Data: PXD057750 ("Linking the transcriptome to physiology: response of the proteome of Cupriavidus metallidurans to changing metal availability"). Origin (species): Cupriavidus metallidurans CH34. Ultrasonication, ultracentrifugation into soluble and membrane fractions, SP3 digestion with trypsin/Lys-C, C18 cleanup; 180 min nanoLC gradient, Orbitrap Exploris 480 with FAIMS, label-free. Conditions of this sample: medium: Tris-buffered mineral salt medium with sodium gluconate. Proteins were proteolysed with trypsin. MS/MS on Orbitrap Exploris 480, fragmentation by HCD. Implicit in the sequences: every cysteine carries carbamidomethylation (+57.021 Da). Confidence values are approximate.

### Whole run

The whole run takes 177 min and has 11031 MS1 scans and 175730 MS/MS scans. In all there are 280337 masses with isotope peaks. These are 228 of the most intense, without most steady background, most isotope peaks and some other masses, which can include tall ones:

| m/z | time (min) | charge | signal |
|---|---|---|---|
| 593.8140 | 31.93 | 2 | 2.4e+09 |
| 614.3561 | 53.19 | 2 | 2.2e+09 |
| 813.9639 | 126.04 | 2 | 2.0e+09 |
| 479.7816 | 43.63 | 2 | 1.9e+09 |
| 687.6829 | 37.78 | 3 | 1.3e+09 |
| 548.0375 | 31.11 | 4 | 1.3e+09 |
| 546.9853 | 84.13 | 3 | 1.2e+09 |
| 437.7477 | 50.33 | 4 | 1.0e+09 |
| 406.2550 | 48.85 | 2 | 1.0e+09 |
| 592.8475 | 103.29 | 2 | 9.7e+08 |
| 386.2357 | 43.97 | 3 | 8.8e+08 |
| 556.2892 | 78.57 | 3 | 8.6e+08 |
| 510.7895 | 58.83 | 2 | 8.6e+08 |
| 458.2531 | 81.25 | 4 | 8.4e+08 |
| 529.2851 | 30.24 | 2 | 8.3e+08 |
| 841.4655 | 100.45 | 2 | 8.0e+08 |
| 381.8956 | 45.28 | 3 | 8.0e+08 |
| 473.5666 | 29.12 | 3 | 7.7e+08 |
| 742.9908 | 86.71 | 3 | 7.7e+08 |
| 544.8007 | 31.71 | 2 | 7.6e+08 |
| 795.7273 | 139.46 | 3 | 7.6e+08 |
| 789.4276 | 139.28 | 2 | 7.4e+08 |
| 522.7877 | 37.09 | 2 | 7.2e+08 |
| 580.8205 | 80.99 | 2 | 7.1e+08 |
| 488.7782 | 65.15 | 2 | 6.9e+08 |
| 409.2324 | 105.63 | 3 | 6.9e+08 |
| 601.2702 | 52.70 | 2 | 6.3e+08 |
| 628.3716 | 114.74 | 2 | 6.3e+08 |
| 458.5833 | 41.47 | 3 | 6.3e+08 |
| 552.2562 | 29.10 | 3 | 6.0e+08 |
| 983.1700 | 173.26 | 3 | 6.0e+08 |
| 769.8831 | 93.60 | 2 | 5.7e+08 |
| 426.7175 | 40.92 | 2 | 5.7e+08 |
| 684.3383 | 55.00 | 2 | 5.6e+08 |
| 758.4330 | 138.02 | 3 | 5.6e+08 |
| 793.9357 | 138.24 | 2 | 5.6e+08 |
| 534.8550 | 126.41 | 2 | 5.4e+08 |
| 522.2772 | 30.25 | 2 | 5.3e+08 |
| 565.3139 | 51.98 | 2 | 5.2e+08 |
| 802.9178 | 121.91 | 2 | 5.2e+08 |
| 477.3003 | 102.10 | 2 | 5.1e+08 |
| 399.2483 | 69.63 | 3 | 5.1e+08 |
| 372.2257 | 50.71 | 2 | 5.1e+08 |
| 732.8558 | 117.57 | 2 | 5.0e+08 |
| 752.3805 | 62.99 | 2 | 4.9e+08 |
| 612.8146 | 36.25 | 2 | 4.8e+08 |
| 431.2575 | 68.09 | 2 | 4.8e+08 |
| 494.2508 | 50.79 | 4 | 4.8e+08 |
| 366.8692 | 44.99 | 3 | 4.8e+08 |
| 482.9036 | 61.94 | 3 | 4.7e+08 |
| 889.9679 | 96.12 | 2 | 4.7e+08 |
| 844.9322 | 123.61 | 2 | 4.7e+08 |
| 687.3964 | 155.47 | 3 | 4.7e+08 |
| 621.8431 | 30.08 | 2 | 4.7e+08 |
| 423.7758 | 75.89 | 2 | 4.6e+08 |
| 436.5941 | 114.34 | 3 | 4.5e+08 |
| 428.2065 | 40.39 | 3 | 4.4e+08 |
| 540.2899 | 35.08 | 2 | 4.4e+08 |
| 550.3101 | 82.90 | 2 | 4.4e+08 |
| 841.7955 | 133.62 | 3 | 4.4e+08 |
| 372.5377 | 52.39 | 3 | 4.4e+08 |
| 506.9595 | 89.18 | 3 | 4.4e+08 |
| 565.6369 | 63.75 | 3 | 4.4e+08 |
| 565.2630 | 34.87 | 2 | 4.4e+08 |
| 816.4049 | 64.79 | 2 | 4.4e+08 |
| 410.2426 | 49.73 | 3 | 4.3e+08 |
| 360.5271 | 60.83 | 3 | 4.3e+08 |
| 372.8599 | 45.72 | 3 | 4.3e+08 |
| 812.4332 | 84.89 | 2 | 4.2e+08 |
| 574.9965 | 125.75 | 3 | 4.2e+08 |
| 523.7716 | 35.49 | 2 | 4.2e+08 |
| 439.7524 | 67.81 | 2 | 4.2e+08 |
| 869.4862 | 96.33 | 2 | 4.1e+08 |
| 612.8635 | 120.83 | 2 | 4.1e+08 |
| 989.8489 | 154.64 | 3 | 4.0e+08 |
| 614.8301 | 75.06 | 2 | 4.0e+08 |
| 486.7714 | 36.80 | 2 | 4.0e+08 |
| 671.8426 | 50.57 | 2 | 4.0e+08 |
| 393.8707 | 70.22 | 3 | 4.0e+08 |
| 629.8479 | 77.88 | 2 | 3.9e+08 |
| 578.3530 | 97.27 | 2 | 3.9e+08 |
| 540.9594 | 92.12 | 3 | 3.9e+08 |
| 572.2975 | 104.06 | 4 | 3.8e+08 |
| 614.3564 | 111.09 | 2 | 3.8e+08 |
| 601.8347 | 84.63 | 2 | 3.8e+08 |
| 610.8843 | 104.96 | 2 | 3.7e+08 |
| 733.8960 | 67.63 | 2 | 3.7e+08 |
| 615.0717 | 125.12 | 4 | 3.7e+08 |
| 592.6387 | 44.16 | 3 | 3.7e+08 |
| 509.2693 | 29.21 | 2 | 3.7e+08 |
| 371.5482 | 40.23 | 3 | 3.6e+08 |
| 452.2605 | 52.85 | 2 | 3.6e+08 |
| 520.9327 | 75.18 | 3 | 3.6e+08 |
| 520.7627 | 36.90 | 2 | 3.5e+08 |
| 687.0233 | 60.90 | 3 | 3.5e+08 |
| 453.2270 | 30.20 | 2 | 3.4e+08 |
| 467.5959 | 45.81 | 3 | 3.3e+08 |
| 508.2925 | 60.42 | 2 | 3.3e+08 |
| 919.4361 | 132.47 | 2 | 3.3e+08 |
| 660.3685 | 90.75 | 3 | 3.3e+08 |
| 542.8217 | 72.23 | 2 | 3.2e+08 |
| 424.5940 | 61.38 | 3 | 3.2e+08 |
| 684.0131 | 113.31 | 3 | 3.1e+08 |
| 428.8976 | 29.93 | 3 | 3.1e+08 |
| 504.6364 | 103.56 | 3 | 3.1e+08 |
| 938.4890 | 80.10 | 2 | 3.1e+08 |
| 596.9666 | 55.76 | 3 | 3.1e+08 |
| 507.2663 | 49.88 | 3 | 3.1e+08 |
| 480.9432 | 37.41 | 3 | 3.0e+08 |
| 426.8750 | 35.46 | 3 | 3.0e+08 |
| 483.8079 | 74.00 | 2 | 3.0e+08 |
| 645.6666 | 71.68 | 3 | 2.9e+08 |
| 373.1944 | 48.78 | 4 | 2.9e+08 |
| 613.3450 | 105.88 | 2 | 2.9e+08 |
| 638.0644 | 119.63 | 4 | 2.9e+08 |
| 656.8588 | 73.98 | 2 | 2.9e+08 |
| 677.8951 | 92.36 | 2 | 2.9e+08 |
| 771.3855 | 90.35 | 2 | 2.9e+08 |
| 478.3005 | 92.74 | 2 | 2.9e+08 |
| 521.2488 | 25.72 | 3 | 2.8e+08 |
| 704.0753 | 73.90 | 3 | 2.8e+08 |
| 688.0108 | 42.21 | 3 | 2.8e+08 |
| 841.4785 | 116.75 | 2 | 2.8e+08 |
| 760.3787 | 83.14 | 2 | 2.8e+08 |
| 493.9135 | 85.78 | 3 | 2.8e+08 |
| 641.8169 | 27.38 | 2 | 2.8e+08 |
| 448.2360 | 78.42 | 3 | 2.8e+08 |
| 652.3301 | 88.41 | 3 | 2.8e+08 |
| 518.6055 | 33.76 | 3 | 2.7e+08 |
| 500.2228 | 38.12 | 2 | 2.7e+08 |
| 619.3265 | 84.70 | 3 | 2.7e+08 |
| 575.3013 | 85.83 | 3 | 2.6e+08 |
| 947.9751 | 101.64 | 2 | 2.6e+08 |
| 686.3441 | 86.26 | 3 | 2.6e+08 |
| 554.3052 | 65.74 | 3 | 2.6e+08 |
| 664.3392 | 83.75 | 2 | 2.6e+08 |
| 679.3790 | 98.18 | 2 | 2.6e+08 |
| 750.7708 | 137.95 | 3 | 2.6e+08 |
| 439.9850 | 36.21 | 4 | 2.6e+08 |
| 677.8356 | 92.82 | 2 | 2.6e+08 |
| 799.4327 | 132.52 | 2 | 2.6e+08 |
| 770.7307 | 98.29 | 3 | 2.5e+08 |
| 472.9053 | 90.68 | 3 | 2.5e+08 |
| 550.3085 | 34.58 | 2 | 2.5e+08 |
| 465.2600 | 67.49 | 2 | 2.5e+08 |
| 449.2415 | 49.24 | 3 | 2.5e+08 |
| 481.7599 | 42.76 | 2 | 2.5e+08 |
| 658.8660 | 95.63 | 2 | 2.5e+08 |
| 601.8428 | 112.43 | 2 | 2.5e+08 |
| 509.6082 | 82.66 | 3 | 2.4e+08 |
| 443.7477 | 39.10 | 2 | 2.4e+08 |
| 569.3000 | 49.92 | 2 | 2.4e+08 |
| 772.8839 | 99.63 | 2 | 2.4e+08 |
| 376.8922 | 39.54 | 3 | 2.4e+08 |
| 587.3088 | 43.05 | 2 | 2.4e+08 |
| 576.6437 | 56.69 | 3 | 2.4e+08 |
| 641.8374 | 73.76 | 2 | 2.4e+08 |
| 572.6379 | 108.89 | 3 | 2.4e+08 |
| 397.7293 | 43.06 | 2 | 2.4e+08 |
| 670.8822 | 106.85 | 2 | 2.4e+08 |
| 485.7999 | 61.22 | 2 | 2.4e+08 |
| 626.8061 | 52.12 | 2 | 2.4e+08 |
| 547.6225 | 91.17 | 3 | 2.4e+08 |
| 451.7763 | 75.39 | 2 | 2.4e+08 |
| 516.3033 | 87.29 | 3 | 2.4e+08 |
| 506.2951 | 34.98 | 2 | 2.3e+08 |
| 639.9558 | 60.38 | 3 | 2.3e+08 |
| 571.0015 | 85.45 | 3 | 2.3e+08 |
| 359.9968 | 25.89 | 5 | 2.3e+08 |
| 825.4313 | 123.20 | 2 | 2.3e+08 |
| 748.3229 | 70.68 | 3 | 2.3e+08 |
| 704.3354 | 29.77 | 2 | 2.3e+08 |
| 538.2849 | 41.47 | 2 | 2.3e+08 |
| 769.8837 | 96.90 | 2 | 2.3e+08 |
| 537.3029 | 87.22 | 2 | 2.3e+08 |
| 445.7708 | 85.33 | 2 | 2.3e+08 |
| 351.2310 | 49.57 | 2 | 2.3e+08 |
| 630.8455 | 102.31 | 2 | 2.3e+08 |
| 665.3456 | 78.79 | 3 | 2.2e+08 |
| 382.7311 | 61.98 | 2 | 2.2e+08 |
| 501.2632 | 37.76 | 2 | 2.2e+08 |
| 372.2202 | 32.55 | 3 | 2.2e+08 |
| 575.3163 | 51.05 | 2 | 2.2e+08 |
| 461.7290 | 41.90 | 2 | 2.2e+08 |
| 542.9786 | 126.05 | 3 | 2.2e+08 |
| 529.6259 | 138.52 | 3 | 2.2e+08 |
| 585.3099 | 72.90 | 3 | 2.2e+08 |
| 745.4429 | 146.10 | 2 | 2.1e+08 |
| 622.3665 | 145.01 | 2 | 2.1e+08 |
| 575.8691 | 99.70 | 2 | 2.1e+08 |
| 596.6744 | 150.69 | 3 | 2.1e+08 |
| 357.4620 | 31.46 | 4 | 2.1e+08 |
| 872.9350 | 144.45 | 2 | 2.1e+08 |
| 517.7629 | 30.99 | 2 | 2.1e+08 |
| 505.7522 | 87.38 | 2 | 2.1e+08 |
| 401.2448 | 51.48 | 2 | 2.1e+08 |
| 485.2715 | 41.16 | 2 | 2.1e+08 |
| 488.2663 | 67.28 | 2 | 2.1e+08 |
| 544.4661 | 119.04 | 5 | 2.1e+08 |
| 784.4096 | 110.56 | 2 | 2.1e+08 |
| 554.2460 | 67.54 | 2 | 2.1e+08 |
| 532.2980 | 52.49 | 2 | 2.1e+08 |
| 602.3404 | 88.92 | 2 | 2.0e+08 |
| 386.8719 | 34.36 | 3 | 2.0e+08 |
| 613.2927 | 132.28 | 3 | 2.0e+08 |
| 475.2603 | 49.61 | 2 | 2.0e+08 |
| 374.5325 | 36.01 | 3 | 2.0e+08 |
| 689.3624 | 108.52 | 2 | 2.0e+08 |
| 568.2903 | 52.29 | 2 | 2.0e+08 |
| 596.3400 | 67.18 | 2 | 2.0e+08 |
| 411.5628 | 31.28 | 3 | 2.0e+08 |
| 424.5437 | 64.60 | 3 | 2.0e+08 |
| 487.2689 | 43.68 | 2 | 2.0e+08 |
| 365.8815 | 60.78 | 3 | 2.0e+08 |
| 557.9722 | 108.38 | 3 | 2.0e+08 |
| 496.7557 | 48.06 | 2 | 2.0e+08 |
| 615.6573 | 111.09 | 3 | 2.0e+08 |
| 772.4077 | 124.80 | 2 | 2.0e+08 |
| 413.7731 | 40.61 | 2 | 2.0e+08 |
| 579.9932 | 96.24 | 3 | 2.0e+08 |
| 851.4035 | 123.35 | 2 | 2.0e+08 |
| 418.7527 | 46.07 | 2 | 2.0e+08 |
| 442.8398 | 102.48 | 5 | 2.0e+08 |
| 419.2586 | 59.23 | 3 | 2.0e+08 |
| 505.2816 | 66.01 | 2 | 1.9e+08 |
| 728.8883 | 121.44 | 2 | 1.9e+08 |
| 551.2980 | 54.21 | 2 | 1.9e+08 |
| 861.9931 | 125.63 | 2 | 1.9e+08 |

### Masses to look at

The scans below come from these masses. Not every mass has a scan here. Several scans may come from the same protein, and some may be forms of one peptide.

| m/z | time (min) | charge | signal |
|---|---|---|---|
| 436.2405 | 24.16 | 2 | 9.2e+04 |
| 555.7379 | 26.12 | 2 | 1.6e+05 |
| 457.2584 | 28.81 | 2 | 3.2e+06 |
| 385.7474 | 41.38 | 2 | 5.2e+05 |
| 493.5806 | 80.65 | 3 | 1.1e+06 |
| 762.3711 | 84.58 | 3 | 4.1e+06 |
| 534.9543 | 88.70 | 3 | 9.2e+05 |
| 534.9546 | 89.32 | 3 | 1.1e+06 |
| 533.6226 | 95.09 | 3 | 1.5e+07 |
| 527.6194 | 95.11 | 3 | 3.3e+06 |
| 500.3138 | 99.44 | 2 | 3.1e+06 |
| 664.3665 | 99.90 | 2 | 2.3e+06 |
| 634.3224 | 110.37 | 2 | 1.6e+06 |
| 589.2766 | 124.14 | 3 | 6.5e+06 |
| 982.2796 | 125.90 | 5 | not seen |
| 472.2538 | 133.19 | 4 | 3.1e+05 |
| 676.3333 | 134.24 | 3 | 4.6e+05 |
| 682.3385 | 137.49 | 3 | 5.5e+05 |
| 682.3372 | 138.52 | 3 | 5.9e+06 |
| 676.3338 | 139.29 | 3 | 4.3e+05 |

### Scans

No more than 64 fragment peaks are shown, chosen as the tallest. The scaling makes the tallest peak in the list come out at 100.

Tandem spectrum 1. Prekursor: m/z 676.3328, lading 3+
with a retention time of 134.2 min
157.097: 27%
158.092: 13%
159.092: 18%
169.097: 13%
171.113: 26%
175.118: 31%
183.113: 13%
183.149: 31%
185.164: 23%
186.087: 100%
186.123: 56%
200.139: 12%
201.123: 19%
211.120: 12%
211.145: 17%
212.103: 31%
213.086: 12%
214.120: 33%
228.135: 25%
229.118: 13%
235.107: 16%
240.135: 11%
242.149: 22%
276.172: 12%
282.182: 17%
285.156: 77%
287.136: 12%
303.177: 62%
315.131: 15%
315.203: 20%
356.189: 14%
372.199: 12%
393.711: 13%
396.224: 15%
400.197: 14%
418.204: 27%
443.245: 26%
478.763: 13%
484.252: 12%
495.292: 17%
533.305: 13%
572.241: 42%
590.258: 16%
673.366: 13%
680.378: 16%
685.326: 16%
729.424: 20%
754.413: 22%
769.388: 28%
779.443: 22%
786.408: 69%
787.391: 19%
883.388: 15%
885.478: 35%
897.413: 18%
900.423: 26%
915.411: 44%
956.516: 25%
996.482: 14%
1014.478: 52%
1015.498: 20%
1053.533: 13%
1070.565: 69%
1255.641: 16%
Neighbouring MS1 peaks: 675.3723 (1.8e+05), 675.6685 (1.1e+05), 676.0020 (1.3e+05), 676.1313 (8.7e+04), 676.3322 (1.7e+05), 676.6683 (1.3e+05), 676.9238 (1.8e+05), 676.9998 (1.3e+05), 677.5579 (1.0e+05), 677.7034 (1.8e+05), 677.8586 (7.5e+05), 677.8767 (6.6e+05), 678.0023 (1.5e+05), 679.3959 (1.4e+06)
Peptide call: VGADAMNLGAIVETLGDN[Ammonia-loss]GAR
How sure: 75%
Other candidates: -
Protein: Glutathione synthetase (gshB, Q1LRU7), if the peptide is right
Annotation: internal NLG = 285.156 | y3 = 303.177 | y10 = 1014.478 | y9 = 915.411 | y6 = 572.241 | y1 = 175.118 | b2 = 157.097 | b10 = 900.423 | b3 = 228.135 | internal LGA = 242.149 | y9-18 = 897.413 | y13 = 1255.641 | y7 = 685.326 | b10-17 = 883.388 | internal GADA = 315.131 | y4 = 400.197 | b11-17 = 996.482 | internal NLGA = 356.189 | y1-17 = 158.092 | a3 = 200.139

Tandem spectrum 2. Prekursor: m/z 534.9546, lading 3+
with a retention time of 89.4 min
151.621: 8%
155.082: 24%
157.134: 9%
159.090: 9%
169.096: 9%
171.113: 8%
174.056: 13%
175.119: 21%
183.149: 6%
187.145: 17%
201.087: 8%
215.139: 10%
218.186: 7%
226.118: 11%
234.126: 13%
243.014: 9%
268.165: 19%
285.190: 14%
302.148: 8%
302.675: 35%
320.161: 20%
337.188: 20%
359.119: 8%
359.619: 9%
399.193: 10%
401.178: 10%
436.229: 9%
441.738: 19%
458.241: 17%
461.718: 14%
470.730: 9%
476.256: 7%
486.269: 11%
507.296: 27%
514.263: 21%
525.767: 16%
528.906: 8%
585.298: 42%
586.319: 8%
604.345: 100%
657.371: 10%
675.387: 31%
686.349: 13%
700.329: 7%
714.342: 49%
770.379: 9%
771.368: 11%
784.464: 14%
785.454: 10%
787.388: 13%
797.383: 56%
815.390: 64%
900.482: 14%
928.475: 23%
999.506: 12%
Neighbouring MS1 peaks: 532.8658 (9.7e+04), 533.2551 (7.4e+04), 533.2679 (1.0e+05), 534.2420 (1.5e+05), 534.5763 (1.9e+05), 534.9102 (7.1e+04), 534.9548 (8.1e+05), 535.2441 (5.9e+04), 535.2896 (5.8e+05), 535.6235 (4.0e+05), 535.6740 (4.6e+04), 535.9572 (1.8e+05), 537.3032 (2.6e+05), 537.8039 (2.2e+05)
Peptide call: DREIAETLAPGLW[Trp->Kynurenin]K
How sure: 90%
Other candidates: -
Protein: Glutathione synthetase (gshB, Q1LRU7)
Annotation: y5 = 604.345 | b7 = 815.390 | b7-18 = 797.383 | b6 = 714.342 | b5 = 585.298 | y5^2 = 302.675 | y6 = 675.387 | y4 = 507.296 | internal PG = 155.082 | b8 = 928.475 | b4 = 514.263 | y2-17 = 320.161 | y2 = 337.188 | internal PGL = 268.165 | internal TL-28 = 187.145 | internal PGLW[Trp->Kynurenin] = 458.241 | a8 = 900.482 | a6 = 686.349 | b9 = 999.506 | a4 = 486.269 | internal APG = 226.118 | b7-18^2 = 399.193 | internal TL = 215.139 | b3 = 401.178 | imm(W) = 159.090 | y2^2 = 169.096 | internal GL = 171.113 | internal AE = 201.087

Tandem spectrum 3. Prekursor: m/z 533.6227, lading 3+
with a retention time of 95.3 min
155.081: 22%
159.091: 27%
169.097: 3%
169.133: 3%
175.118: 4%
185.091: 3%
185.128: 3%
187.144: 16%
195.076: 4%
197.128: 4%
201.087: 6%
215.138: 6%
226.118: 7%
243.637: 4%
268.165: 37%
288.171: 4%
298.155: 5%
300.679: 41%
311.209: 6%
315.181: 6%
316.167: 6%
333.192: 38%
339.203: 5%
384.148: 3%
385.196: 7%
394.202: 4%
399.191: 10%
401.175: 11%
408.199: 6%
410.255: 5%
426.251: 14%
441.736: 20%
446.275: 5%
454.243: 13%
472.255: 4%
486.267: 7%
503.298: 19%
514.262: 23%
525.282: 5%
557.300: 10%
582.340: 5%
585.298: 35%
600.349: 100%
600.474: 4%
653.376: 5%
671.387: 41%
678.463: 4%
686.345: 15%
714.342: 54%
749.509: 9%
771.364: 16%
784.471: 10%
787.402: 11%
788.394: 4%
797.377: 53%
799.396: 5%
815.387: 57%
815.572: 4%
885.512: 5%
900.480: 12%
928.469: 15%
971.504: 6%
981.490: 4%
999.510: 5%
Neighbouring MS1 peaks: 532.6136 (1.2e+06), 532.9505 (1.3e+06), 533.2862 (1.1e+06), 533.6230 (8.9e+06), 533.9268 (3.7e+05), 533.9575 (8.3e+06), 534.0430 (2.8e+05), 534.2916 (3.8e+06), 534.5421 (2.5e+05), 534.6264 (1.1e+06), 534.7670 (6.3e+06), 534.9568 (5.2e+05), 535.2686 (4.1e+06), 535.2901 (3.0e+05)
Compared with scan 2, this peptide measures about 4.00 Da lighter. Recurring here: that scan's b3, b4, b5, b6, b7, b8 and b9. Shifted by that mass, divided by the ion's charge: scan 2's y2 to 333.192, y4 to 503.298, y5 to 600.349, y5^2 to 300.679, y6 to 671.387.
Peptide call: DREIAETLAPGLWK
How sure: 99%
Other candidates: -
Protein: Glutathione synthetase (gshB, Q1LRU7)
Annotation: y5 = 600.349 | b7 = 815.387 | b6 = 714.342 | b7-18 = 797.377 | y6 = 671.387 | y5^2 = 300.679 | y2 = 333.192 | internal PGL = 268.165 | b5 = 585.298 | imm(W) = 159.091 | b4 = 514.262 | internal PG = 155.081 | y4 = 503.298 | internal TL-28 = 187.144 | b8 = 928.469 | a6 = 686.345 | internal PGLW = 454.243 | a8 = 900.480 | b3 = 401.175 | a5 = 557.300 | b7-18^2 = 399.191 | y7 = 784.471 | y4-17 = 486.267 | internal APG = 226.118 | internal AE = 201.087 | internal TL = 215.138 | b7^2 = 408.199 | y2-18 = 315.181 | y2-17 = 316.167 | y3 = 446.275 | internal LAPG = 339.203 | b9 = 999.510 | y8 = 885.512 | b9-18 = 981.490 | internal TL-18 = 197.128 | y4-17^2 = 243.637 | internal AP = 169.097 | internal IA = 185.128 | b3-17 = 384.148

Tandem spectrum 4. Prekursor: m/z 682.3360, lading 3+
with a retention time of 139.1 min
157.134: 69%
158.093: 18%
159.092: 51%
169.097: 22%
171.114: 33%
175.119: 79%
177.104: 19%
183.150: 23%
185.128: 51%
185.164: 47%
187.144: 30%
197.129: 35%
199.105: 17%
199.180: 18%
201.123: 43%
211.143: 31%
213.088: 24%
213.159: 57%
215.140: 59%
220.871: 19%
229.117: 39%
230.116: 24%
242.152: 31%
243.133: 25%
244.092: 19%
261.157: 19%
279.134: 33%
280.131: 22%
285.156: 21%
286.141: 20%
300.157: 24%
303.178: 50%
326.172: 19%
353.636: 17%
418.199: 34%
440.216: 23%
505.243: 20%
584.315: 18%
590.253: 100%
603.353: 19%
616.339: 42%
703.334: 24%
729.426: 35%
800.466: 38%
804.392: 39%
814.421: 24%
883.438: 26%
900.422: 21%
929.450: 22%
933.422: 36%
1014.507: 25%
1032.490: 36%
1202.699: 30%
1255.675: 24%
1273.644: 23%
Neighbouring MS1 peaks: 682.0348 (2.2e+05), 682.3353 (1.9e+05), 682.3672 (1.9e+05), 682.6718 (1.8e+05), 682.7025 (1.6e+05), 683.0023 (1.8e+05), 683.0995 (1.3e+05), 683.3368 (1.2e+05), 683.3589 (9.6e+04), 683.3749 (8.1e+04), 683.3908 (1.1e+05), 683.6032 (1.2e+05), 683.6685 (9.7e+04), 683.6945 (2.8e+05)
Peptide call: VGADAMNLGAIVETLGDN[Deamidated]GAR
How sure: 98%
Other candidates: -
Protein: Glutathione synthetase (gshB, Q1LRU7)
Annotation: y6 = 590.253 | y1 = 175.119 | y3 = 303.178 | y8 = 804.392 | y9 = 933.422 | y10 = 1032.490 | y4 = 418.199 | internal LGA = 242.152 | y7 = 703.334 | y13 = 1273.644 | internal NLG = 285.156 | b10 = 900.422 | internal LGD = 286.141 | internal GAD = 244.092 | y1-17 = 158.093

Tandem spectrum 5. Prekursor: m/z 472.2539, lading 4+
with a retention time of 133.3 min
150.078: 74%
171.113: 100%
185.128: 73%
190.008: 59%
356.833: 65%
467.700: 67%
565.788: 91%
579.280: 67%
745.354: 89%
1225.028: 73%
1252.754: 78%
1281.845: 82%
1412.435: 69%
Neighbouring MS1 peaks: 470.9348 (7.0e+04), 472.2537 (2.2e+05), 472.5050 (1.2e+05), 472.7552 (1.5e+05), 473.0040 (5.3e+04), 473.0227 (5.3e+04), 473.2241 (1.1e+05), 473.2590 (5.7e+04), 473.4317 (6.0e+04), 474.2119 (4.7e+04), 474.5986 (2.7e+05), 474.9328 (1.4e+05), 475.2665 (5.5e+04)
Peptide call: ALLAELITRCETGPWR
How sure: 40%
Other candidates: -
Protein: Phosphinothricin N-acetyltransferase (pat, Q1LHR7), if the peptide is right
Annotation: y6 = 745.354 | b2 = 185.128

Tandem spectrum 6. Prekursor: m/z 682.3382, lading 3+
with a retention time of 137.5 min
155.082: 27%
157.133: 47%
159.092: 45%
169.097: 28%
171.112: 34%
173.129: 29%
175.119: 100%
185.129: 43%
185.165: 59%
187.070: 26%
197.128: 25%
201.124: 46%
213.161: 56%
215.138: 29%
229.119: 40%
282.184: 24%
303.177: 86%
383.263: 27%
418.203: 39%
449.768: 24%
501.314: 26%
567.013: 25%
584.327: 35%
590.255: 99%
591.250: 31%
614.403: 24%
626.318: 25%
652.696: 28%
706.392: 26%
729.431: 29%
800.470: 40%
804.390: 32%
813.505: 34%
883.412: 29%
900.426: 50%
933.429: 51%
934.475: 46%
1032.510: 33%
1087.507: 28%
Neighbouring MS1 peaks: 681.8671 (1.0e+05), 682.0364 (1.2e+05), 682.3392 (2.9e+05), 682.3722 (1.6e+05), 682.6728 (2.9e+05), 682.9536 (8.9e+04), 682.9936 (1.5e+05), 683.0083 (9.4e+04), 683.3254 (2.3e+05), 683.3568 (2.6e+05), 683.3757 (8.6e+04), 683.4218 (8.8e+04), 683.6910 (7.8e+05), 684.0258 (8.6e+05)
Same precursor as scan 4, but 2 min earlier. Recurring here: scan 4's b10, y1, y3, y4, y6, y8, y9 and y10.
Peptide call: VGADAMNLGAIVETLGDN[Deamidated]GAR
How sure: 90%
Other candidates: -
Protein: Glutathione synthetase (gshB, Q1LRU7)
Annotation: y1 = 175.119 | y6 = 590.255 | y3 = 303.177 | y9 = 933.429 | b10 = 900.426 | y4 = 418.203 | y10 = 1032.510 | y8 = 804.390 | b10-17 = 883.412

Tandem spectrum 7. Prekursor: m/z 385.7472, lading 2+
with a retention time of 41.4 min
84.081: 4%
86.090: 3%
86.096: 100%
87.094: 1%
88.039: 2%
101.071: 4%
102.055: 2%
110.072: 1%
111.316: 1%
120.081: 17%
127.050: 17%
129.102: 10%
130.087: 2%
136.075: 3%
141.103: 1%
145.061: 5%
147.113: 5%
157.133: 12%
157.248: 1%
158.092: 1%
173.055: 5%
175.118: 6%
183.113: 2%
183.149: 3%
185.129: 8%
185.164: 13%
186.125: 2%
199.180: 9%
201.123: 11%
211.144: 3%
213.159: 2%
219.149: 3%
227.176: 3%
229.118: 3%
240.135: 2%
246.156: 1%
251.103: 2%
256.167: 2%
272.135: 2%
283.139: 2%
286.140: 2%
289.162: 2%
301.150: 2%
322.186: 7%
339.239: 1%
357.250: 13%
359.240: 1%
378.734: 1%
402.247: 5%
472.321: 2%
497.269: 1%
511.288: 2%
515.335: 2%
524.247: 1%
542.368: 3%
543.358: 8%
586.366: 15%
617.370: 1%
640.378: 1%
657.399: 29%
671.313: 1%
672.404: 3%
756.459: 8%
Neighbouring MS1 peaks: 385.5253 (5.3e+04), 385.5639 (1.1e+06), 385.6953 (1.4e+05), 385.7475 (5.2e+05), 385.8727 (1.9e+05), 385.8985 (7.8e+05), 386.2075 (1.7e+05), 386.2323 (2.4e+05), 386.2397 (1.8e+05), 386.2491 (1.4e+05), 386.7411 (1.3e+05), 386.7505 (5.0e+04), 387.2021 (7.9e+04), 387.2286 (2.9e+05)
Peptide call: IAAILNR
How sure: 95%
Other candidates: -
Protein: Transcriptional regulator, PadR family (Rmet_4198, Q1LFL1)
Annotation: imm(L/I) = 86.096 | y6 = 657.399 | y5 = 586.366 | a2 = 157.133 | internal IL-28 = 199.180 | b2 = 185.129 | y1 = 175.118 | y3 = 402.247 | internal IL = 227.176 | y4 = 515.335 | y2-17 = 272.135 | y2 = 289.162 | b3 = 256.167 | y6-17 = 640.378 | y1-17 = 158.092

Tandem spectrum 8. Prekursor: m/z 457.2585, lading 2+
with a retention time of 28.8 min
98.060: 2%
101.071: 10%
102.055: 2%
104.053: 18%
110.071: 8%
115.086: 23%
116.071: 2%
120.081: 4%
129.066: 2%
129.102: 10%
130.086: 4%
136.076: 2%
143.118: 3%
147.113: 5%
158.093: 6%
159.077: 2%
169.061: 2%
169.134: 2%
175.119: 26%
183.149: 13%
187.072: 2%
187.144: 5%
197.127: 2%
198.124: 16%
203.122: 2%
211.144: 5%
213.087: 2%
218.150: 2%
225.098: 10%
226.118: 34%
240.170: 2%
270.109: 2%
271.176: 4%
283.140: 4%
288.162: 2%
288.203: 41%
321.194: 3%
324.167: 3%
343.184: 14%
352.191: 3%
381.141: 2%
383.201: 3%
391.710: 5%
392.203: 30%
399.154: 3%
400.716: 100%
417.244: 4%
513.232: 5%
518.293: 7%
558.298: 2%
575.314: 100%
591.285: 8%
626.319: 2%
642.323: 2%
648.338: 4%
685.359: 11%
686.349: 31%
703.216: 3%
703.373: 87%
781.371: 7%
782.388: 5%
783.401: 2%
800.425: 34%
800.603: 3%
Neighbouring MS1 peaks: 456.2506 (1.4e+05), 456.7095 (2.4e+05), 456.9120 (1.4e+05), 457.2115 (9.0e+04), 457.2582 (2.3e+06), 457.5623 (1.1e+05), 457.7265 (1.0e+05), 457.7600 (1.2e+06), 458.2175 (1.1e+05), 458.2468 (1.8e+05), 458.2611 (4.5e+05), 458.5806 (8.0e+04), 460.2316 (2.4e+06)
Peptide call: IPQGTEIR
How sure: 99%
Other candidates: -
Protein: Glutathione synthetase (gshB, Q1LRU7)
Annotation: y7^2 = 400.716 | y5 = 575.314 | y6 = 703.373 | y2 = 288.203 | internal PQ = 226.118 | y7 = 800.425 | y6-17 = 686.349 | y7-17^2 = 392.203 | y1 = 175.119 | internal PQ-28 = 198.124 | y6-18^2 = 343.184 | a2 = 183.149 | y6-18 = 685.359 | imm(Q) = 101.071 | y4 = 518.293 | y1-17 = 158.093 | b2 = 211.144 | y7-18^2 = 391.710 | internal PQGTE = 513.232 | internal PQG = 283.140 | y2-17 = 271.176 | y3 = 417.244 | y6^2 = 352.191 | b3-18 = 321.194 | imm(E) = 102.055 | y7-17 = 783.401 | y5^2 = 288.162 | b6 = 626.319 | internal GT = 159.077

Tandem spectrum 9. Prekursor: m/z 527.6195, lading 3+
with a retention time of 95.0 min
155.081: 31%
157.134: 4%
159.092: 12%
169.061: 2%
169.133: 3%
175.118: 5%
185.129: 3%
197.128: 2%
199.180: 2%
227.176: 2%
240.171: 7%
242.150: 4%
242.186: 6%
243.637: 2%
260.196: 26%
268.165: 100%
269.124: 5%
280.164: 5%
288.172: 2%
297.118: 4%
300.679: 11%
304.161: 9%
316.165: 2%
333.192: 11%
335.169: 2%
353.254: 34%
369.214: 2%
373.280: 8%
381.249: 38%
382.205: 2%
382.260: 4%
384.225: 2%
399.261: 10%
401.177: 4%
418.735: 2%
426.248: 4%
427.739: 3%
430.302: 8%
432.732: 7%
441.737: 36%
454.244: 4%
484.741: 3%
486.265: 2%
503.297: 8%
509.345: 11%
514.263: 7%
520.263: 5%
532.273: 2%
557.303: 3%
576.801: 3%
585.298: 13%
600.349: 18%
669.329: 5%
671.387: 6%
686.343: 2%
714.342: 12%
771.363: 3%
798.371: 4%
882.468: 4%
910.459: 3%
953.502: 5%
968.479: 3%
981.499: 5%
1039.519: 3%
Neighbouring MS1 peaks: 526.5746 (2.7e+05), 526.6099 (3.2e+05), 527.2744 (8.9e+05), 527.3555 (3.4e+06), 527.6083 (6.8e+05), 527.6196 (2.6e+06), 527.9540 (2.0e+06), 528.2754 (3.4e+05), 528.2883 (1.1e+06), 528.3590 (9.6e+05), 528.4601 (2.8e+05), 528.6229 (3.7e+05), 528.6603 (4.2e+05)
Compared with scan 3, this peptide measures about 18.01 Da lighter. Shared peaks include that scan's b4, b5, b6, y2, y4, y5, y5^2 and y6. Moved by the same mass: that scan's b8 to 910.459, b9 to 981.499.
Peptide call: DREIAET[Dehydrated]LAPGLWK
How sure: 85%
Other candidates: -
Protein: Glutathione synthetase (gshB, Q1LRU7)
Annotation: internal T[Dehydrated]LA = 268.165 | y5 = 600.349 | b5 = 585.298 | b6 = 714.342 | imm(W) = 159.092 | y5^2 = 300.679 | y2 = 333.192 | y4 = 503.297 | b4 = 514.263 | y6 = 671.387 | a9 = 953.502 | b9 = 981.499 | b3 = 401.177 | internal PGLW = 454.244 | a8 = 882.468 | b8 = 910.459 | a5 = 557.303 | a6 = 686.343 | a4 = 486.265 | y2-17 = 316.165 | y7-17^2 = 384.225 | y4-17^2 = 243.637

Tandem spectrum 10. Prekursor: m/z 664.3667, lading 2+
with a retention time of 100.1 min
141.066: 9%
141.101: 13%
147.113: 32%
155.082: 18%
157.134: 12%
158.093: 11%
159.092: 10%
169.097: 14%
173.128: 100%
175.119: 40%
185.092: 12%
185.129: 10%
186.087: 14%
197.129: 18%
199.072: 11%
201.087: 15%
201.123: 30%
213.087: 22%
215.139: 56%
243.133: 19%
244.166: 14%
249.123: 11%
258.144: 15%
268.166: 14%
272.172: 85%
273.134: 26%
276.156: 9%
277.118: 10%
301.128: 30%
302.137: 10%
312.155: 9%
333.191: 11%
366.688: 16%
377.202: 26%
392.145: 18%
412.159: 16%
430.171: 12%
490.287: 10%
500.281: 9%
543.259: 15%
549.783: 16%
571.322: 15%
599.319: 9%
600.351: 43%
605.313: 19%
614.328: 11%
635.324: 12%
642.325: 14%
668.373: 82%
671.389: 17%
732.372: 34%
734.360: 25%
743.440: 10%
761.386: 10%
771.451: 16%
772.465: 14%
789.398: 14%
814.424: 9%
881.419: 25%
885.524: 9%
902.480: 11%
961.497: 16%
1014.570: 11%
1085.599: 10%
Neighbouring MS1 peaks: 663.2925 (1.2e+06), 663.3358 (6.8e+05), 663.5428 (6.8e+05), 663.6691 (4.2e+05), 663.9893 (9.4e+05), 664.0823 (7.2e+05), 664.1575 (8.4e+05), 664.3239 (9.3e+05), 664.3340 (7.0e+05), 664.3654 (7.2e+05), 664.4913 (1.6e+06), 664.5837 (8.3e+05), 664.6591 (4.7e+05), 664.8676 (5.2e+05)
Relative to scan 3, this peptide measures about 271.13 Da lighter. Shared peaks include that scan's y2, y5, y6 and y8. Shifted by that mass: scan 3's b4 to 243.133 (b2 here).
Peptide call: EIAETLAPGLWK
How sure: 99%
Other candidates: -
Protein: Glutathione synthetase (gshB, Q1LRU7)
Annotation: a2 = 215.139 | y5 = 600.351 | y1 = 147.113 | b2 = 243.133 | y6 = 671.389 | y9 = 1014.570 | y2 = 333.191 | imm(W) = 159.092 | y10 = 1085.599 | y8 = 885.524
Probably mixed in: HYEIVFIVHPDQSEQVPAM[Oxidation]IER (4+), giving y1 = 175.119 | b2 = 301.128 | b3 = 430.171 | b4 = 543.259 | b5 = 642.325 | y6 = 732.372 | b6 = 789.398 | b7 = 902.480

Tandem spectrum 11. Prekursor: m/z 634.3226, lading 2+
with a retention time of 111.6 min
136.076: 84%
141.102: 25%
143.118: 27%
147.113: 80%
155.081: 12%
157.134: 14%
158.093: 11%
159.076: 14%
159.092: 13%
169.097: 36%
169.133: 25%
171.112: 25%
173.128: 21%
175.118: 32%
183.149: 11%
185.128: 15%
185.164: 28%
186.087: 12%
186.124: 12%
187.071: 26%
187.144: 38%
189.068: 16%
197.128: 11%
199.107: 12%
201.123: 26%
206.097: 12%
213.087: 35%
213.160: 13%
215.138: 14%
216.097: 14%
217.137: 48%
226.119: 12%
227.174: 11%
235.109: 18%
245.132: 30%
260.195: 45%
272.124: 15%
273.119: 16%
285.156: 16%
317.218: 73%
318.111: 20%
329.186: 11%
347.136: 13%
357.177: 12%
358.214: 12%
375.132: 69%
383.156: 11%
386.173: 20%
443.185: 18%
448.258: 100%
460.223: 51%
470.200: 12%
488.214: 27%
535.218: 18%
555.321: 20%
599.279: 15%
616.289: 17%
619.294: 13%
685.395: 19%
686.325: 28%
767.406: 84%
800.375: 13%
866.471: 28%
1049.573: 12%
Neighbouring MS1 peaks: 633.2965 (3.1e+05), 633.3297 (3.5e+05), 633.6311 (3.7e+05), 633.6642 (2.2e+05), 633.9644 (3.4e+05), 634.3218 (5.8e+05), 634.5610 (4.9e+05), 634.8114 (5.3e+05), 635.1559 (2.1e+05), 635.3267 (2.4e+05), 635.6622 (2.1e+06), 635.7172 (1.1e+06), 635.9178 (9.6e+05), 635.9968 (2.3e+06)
Peptide call: no peptide assigned

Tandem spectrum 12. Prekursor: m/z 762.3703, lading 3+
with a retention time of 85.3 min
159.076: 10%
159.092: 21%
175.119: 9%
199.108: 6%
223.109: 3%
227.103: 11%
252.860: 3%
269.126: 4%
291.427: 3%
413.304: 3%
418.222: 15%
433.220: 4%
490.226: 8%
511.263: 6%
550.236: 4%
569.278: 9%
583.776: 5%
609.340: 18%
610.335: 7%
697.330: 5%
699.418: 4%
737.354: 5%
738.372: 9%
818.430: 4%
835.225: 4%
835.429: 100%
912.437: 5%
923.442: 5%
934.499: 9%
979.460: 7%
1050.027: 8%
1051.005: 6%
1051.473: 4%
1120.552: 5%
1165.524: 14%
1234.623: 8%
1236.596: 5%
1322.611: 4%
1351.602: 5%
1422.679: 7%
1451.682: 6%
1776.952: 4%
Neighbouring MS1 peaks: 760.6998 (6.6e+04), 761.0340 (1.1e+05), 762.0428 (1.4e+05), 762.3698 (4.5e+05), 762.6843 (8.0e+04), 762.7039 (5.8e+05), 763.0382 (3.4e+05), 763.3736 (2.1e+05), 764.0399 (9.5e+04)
Peptide call: GEPQREPEQGGWVPEFVTSR
How sure: 99%
Other candidates: -
Protein: Transcriptional regulator, PadR family (Rmet_4198, Q1LFL1)
Annotation: y7 = 835.429 | imm(W) = 159.092 | y5 = 609.340 | y7^2 = 418.222 | b11 = 1165.524 | internal EP = 227.103 | a2 = 159.076 | y6 = 738.372 | y1 = 175.119 | y8 = 934.499 | y18^2 = 1050.027 | y11 = 1234.623 | internal EP-28 = 199.108 | internal EPQR = 511.263 | b12 = 1351.602 | y13-18^2 = 737.354 | b16^2 = 912.437 | b6 = 697.330 | b9 = 1051.473

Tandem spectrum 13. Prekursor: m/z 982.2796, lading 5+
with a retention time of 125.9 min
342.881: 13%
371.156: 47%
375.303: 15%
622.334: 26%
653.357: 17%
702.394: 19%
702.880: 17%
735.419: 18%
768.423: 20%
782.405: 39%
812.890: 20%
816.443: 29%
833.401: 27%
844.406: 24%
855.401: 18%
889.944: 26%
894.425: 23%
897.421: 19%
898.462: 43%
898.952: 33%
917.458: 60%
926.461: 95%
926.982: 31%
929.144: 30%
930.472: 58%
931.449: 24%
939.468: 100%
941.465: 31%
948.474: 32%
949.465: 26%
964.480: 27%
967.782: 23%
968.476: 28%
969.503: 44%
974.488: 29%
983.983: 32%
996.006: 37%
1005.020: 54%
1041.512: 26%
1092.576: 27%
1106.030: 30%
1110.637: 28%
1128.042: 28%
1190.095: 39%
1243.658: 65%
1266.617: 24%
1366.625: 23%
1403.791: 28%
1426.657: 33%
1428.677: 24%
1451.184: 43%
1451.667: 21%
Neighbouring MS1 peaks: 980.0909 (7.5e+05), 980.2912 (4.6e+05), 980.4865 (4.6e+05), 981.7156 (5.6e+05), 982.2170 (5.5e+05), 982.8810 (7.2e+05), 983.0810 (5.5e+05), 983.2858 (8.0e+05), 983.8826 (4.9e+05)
Peptide call: unknown

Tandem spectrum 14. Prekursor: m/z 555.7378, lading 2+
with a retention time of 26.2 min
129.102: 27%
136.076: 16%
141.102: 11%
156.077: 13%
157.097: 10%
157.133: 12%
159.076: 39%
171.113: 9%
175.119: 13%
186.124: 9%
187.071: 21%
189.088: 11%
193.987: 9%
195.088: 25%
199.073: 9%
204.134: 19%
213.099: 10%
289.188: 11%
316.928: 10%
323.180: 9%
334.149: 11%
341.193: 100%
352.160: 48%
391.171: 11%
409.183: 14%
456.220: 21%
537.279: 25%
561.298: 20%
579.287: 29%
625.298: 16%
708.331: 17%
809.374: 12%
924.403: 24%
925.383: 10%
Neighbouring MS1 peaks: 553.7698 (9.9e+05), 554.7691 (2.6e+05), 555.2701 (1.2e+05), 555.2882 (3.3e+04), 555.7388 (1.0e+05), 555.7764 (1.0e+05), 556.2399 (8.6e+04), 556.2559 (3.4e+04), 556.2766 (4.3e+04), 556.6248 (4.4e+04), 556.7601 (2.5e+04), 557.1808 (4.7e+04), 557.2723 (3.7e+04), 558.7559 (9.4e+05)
Peptide call: DADTEFQER
How sure: 99%
Other candidates: -
Protein: DUF4124 domain-containing protein (Rmet_1459, Q1LND4)
Annotation: a2 = 159.076 | y4 = 579.287 | y7 = 924.403 | b2 = 187.071 | y5 = 708.331 | y1 = 175.119 | y6 = 809.374

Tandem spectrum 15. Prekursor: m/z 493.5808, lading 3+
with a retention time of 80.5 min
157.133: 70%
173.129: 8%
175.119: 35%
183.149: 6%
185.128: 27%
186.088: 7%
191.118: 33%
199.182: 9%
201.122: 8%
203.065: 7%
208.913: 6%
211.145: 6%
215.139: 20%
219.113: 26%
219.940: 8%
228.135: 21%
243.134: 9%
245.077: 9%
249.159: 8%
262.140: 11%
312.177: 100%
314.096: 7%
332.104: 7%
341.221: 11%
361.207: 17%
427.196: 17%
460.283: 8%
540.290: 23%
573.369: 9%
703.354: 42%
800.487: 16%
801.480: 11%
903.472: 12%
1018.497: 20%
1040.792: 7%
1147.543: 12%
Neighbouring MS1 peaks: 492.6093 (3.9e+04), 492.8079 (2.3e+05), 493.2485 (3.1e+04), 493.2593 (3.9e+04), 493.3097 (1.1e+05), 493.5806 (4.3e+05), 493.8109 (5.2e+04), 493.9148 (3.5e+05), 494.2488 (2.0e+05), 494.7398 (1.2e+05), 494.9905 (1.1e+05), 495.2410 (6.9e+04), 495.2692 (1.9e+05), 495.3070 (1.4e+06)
Peptide call: FAIEDSIYIDHR
How sure: 99%
Other candidates: -
Protein: Phosphinothricin N-acetyltransferase (pat, Q1LHR7)
Annotation: y2 = 312.177 | internal AI-28 = 157.133 | y5 = 703.354 | y1 = 175.119 | a2 = 191.118 | internal AI = 185.128 | b2 = 219.113 | y4 = 540.290 | y8 = 1018.497 | internal IE-28 = 215.139 | y7 = 903.472 | y9 = 1147.543 | y4-17^2 = 262.140 | internal IE = 243.134 | internal ED = 245.077 | internal SI-28 = 173.129 | internal SI = 201.122 | internal DS = 203.065

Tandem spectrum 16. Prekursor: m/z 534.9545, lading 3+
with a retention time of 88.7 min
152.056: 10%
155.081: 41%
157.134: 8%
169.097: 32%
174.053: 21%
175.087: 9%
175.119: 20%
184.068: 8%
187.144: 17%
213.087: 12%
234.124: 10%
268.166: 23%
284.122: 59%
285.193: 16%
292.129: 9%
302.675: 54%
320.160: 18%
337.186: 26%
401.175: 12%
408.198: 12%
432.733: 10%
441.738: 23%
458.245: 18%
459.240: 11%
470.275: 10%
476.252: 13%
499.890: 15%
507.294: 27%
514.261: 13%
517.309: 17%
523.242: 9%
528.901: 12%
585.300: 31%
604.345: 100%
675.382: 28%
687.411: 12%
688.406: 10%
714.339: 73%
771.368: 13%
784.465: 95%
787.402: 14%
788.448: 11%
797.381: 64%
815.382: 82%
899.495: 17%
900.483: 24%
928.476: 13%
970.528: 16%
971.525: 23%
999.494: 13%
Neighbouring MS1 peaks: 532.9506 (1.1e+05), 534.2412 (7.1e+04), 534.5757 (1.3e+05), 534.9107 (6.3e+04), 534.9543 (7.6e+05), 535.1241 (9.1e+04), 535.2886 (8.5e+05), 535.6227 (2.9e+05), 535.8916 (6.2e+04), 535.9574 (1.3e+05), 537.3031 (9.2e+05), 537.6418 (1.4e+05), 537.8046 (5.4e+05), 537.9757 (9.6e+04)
The same precursor as scan 2. The peaks in common include that scan's b7, b8, y2, y2^2, y4, y5, y5^2 and y6.
Peptide call: DREIAETLAPGLW[Trp->Kynurenin]K
How sure: 90%
Other candidates: -
Protein: Glutathione synthetase (gshB, Q1LRU7)
Annotation: y5 = 604.345 | b7 = 815.382 | b6 = 714.339 | b7-18 = 797.381 | y5^2 = 302.675 | internal PG = 155.081 | y2^2 = 169.097 | b5 = 585.300 | y6 = 675.382 | y4 = 507.294 | y2 = 337.186 | a8 = 900.483 | internal PGL = 268.166 | y2-17 = 320.160 | b4 = 514.261 | b8 = 928.476 | b3 = 401.175 | b7^2 = 408.198 | internal REIA = 470.275

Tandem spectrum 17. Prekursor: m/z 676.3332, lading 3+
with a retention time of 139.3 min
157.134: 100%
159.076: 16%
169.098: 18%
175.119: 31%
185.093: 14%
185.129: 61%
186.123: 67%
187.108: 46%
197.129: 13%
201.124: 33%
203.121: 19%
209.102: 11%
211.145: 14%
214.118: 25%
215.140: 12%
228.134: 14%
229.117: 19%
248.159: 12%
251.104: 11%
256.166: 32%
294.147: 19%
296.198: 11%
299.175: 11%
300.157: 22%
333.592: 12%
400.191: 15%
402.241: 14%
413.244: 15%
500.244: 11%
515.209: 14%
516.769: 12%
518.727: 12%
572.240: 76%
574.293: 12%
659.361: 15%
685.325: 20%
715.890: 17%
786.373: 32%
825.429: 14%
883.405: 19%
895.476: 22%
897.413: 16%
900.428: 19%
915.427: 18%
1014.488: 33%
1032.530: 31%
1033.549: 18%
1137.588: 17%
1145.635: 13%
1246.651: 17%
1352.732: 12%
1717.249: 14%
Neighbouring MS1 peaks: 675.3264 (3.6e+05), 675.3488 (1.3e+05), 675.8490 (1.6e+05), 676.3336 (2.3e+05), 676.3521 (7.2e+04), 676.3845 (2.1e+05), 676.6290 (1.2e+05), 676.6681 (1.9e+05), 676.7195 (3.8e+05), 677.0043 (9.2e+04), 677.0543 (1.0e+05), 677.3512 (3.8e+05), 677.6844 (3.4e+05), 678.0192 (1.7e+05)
Peptide call: VGADAMNLGAIVETLGDN[Ammonia-loss]GAR
How sure: 40%
Other candidates: -
Protein: Glutathione synthetase (gshB, Q1LRU7), if the peptide is right
Annotation: y6 = 572.240 | y10 = 1014.488 | y8 = 786.373 | y1 = 175.119 | y7 = 685.325 | b10-17 = 883.405 | b10 = 900.428 | y9 = 915.427 | y9-18 = 897.413 | y4 = 400.191 | b3 = 228.134

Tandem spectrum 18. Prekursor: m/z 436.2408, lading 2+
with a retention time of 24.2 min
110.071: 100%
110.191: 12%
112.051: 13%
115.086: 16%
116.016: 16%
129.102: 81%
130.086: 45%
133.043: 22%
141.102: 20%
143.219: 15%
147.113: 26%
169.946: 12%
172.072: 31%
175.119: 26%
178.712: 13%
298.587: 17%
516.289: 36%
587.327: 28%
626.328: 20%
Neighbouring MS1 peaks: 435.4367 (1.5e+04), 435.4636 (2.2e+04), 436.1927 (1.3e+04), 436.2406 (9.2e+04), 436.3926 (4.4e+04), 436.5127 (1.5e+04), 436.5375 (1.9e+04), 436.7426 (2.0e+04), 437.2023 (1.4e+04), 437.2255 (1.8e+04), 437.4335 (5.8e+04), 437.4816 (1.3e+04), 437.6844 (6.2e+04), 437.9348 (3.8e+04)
Peptide call: GNLAAGGVGR
How sure: 90%
Other candidates: -
Protein: Glutathione synthetase (gshB, Q1LRU7)
Annotation: y6 = 516.289 | b2 = 172.072 | y7 = 587.327 | y1 = 175.119

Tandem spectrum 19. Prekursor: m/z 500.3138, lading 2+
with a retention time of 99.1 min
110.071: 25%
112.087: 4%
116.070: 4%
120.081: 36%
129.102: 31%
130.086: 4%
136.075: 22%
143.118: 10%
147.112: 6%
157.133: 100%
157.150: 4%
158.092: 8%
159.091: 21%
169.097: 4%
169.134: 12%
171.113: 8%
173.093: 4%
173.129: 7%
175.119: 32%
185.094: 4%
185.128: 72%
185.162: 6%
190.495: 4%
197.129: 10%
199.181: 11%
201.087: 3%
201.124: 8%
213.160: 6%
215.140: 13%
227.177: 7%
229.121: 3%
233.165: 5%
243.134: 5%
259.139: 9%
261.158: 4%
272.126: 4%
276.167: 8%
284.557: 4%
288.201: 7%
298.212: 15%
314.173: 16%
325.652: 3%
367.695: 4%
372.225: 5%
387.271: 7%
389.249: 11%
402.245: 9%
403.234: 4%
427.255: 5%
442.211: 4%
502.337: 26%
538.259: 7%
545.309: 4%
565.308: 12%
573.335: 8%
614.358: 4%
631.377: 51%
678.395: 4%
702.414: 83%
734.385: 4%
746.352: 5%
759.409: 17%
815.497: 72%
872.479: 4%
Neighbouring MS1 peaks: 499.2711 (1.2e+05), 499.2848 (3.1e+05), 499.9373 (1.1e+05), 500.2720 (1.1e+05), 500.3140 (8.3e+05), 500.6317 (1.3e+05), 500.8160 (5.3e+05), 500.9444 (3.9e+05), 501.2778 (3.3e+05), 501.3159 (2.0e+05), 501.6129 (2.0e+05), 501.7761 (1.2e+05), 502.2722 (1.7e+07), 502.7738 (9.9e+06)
Peptide call: ALLAELITR
How sure: 99%
Other candidates: -
Protein: Phosphinothricin N-acetyltransferase (pat, Q1LHR7)
Annotation: a2 = 157.133 | y6 = 702.414 | b2 = 185.128 | y7 = 815.497 | y5 = 631.377 | y1 = 175.119 | y4 = 502.337 | internal LAE = 314.173 | b3 = 298.212 | internal IT = 215.140 | internal LL-28 = 199.181 | y3 = 389.249 | internal IT-18 = 197.129 | y2-17 = 259.139 | y2 = 276.167 | y1-17 = 158.092 | internal LL = 227.177 | internal LLAE = 427.255 | y3-17 = 372.225 | internal EL = 243.134 | internal AE-28 = 173.093 | imm(R-17) = 112.087 | internal AE = 201.087

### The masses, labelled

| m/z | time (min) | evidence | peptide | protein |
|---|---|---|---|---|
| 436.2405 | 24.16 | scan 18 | GNLAAGGVGR | gshB |
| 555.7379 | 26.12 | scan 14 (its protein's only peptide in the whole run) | DADTEFQER | DUF4124 domain-containing protein (Q1LND4) (rests on one peptide) |
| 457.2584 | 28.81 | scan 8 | IPQGTEIR | gshB |
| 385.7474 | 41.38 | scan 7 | IAAILNR | Transcriptional regulator, PadR family (Q1LFL1) |
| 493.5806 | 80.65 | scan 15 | FAIEDSIYIDHR | pat |
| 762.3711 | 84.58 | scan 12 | GEPQREPEQGGWVPEFVTSR | Transcriptional regulator, PadR family (Q1LFL1) |
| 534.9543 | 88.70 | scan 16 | DREIAETLAPGLW[Trp->Kynurenin]K | gshB |
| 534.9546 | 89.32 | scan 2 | DREIAETLAPGLW[Trp->Kynurenin]K | gshB |
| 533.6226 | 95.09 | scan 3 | DREIAETLAPGLWK | gshB |
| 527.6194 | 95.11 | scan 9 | DREIAET[Dehydrated]LAPGLWK | gshB |
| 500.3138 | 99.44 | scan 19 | ALLAELITR | pat |
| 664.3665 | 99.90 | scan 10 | EIAETLAPGLWK | gshB |
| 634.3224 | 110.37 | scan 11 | unknown | - |
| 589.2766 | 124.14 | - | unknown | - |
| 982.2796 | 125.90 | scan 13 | unknown | - |
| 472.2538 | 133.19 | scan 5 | ALLAELITRCETGPWR (only a guess) | pat, if the peptide is right |
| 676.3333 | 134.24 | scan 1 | VGADAMNLGAIVETLGDN[Ammonia-loss]GAR (uncertain) | gshB, if the peptide is right |
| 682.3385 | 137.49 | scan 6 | VGADAMNLGAIVETLGDN[Deamidated]GAR | gshB |
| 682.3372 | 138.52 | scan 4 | VGADAMNLGAIVETLGDN[Deamidated]GAR | gshB |
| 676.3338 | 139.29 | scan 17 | VGADAMNLGAIVETLGDN[Ammonia-loss]GAR (only a guess) | gshB, if the peptide is right |

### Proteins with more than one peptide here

- Scans 2, 3, 4, 6, 8, 9, 10, 16 and 18: 5 peptides of Glutathione synthetase (gshB, Q1LRU7). These scans cover residues 172-192, 225-242 and 250-263 of its 317 residues. Scans 1 and 17 may belong here too.
- Scans 7 and 12: 2 peptides of Transcriptional regulator, PadR family (Rmet_4198, Q1LFL1). These scans cover residues 189-208 and 229-235 of its 247 residues.
- Scans 15 and 19: 2 peptides of Phosphinothricin N-acetyltransferase (pat, Q1LHR7). These scans cover residues 110-121 and 130-138 of its 206 residues. Scan 5 may belong here too.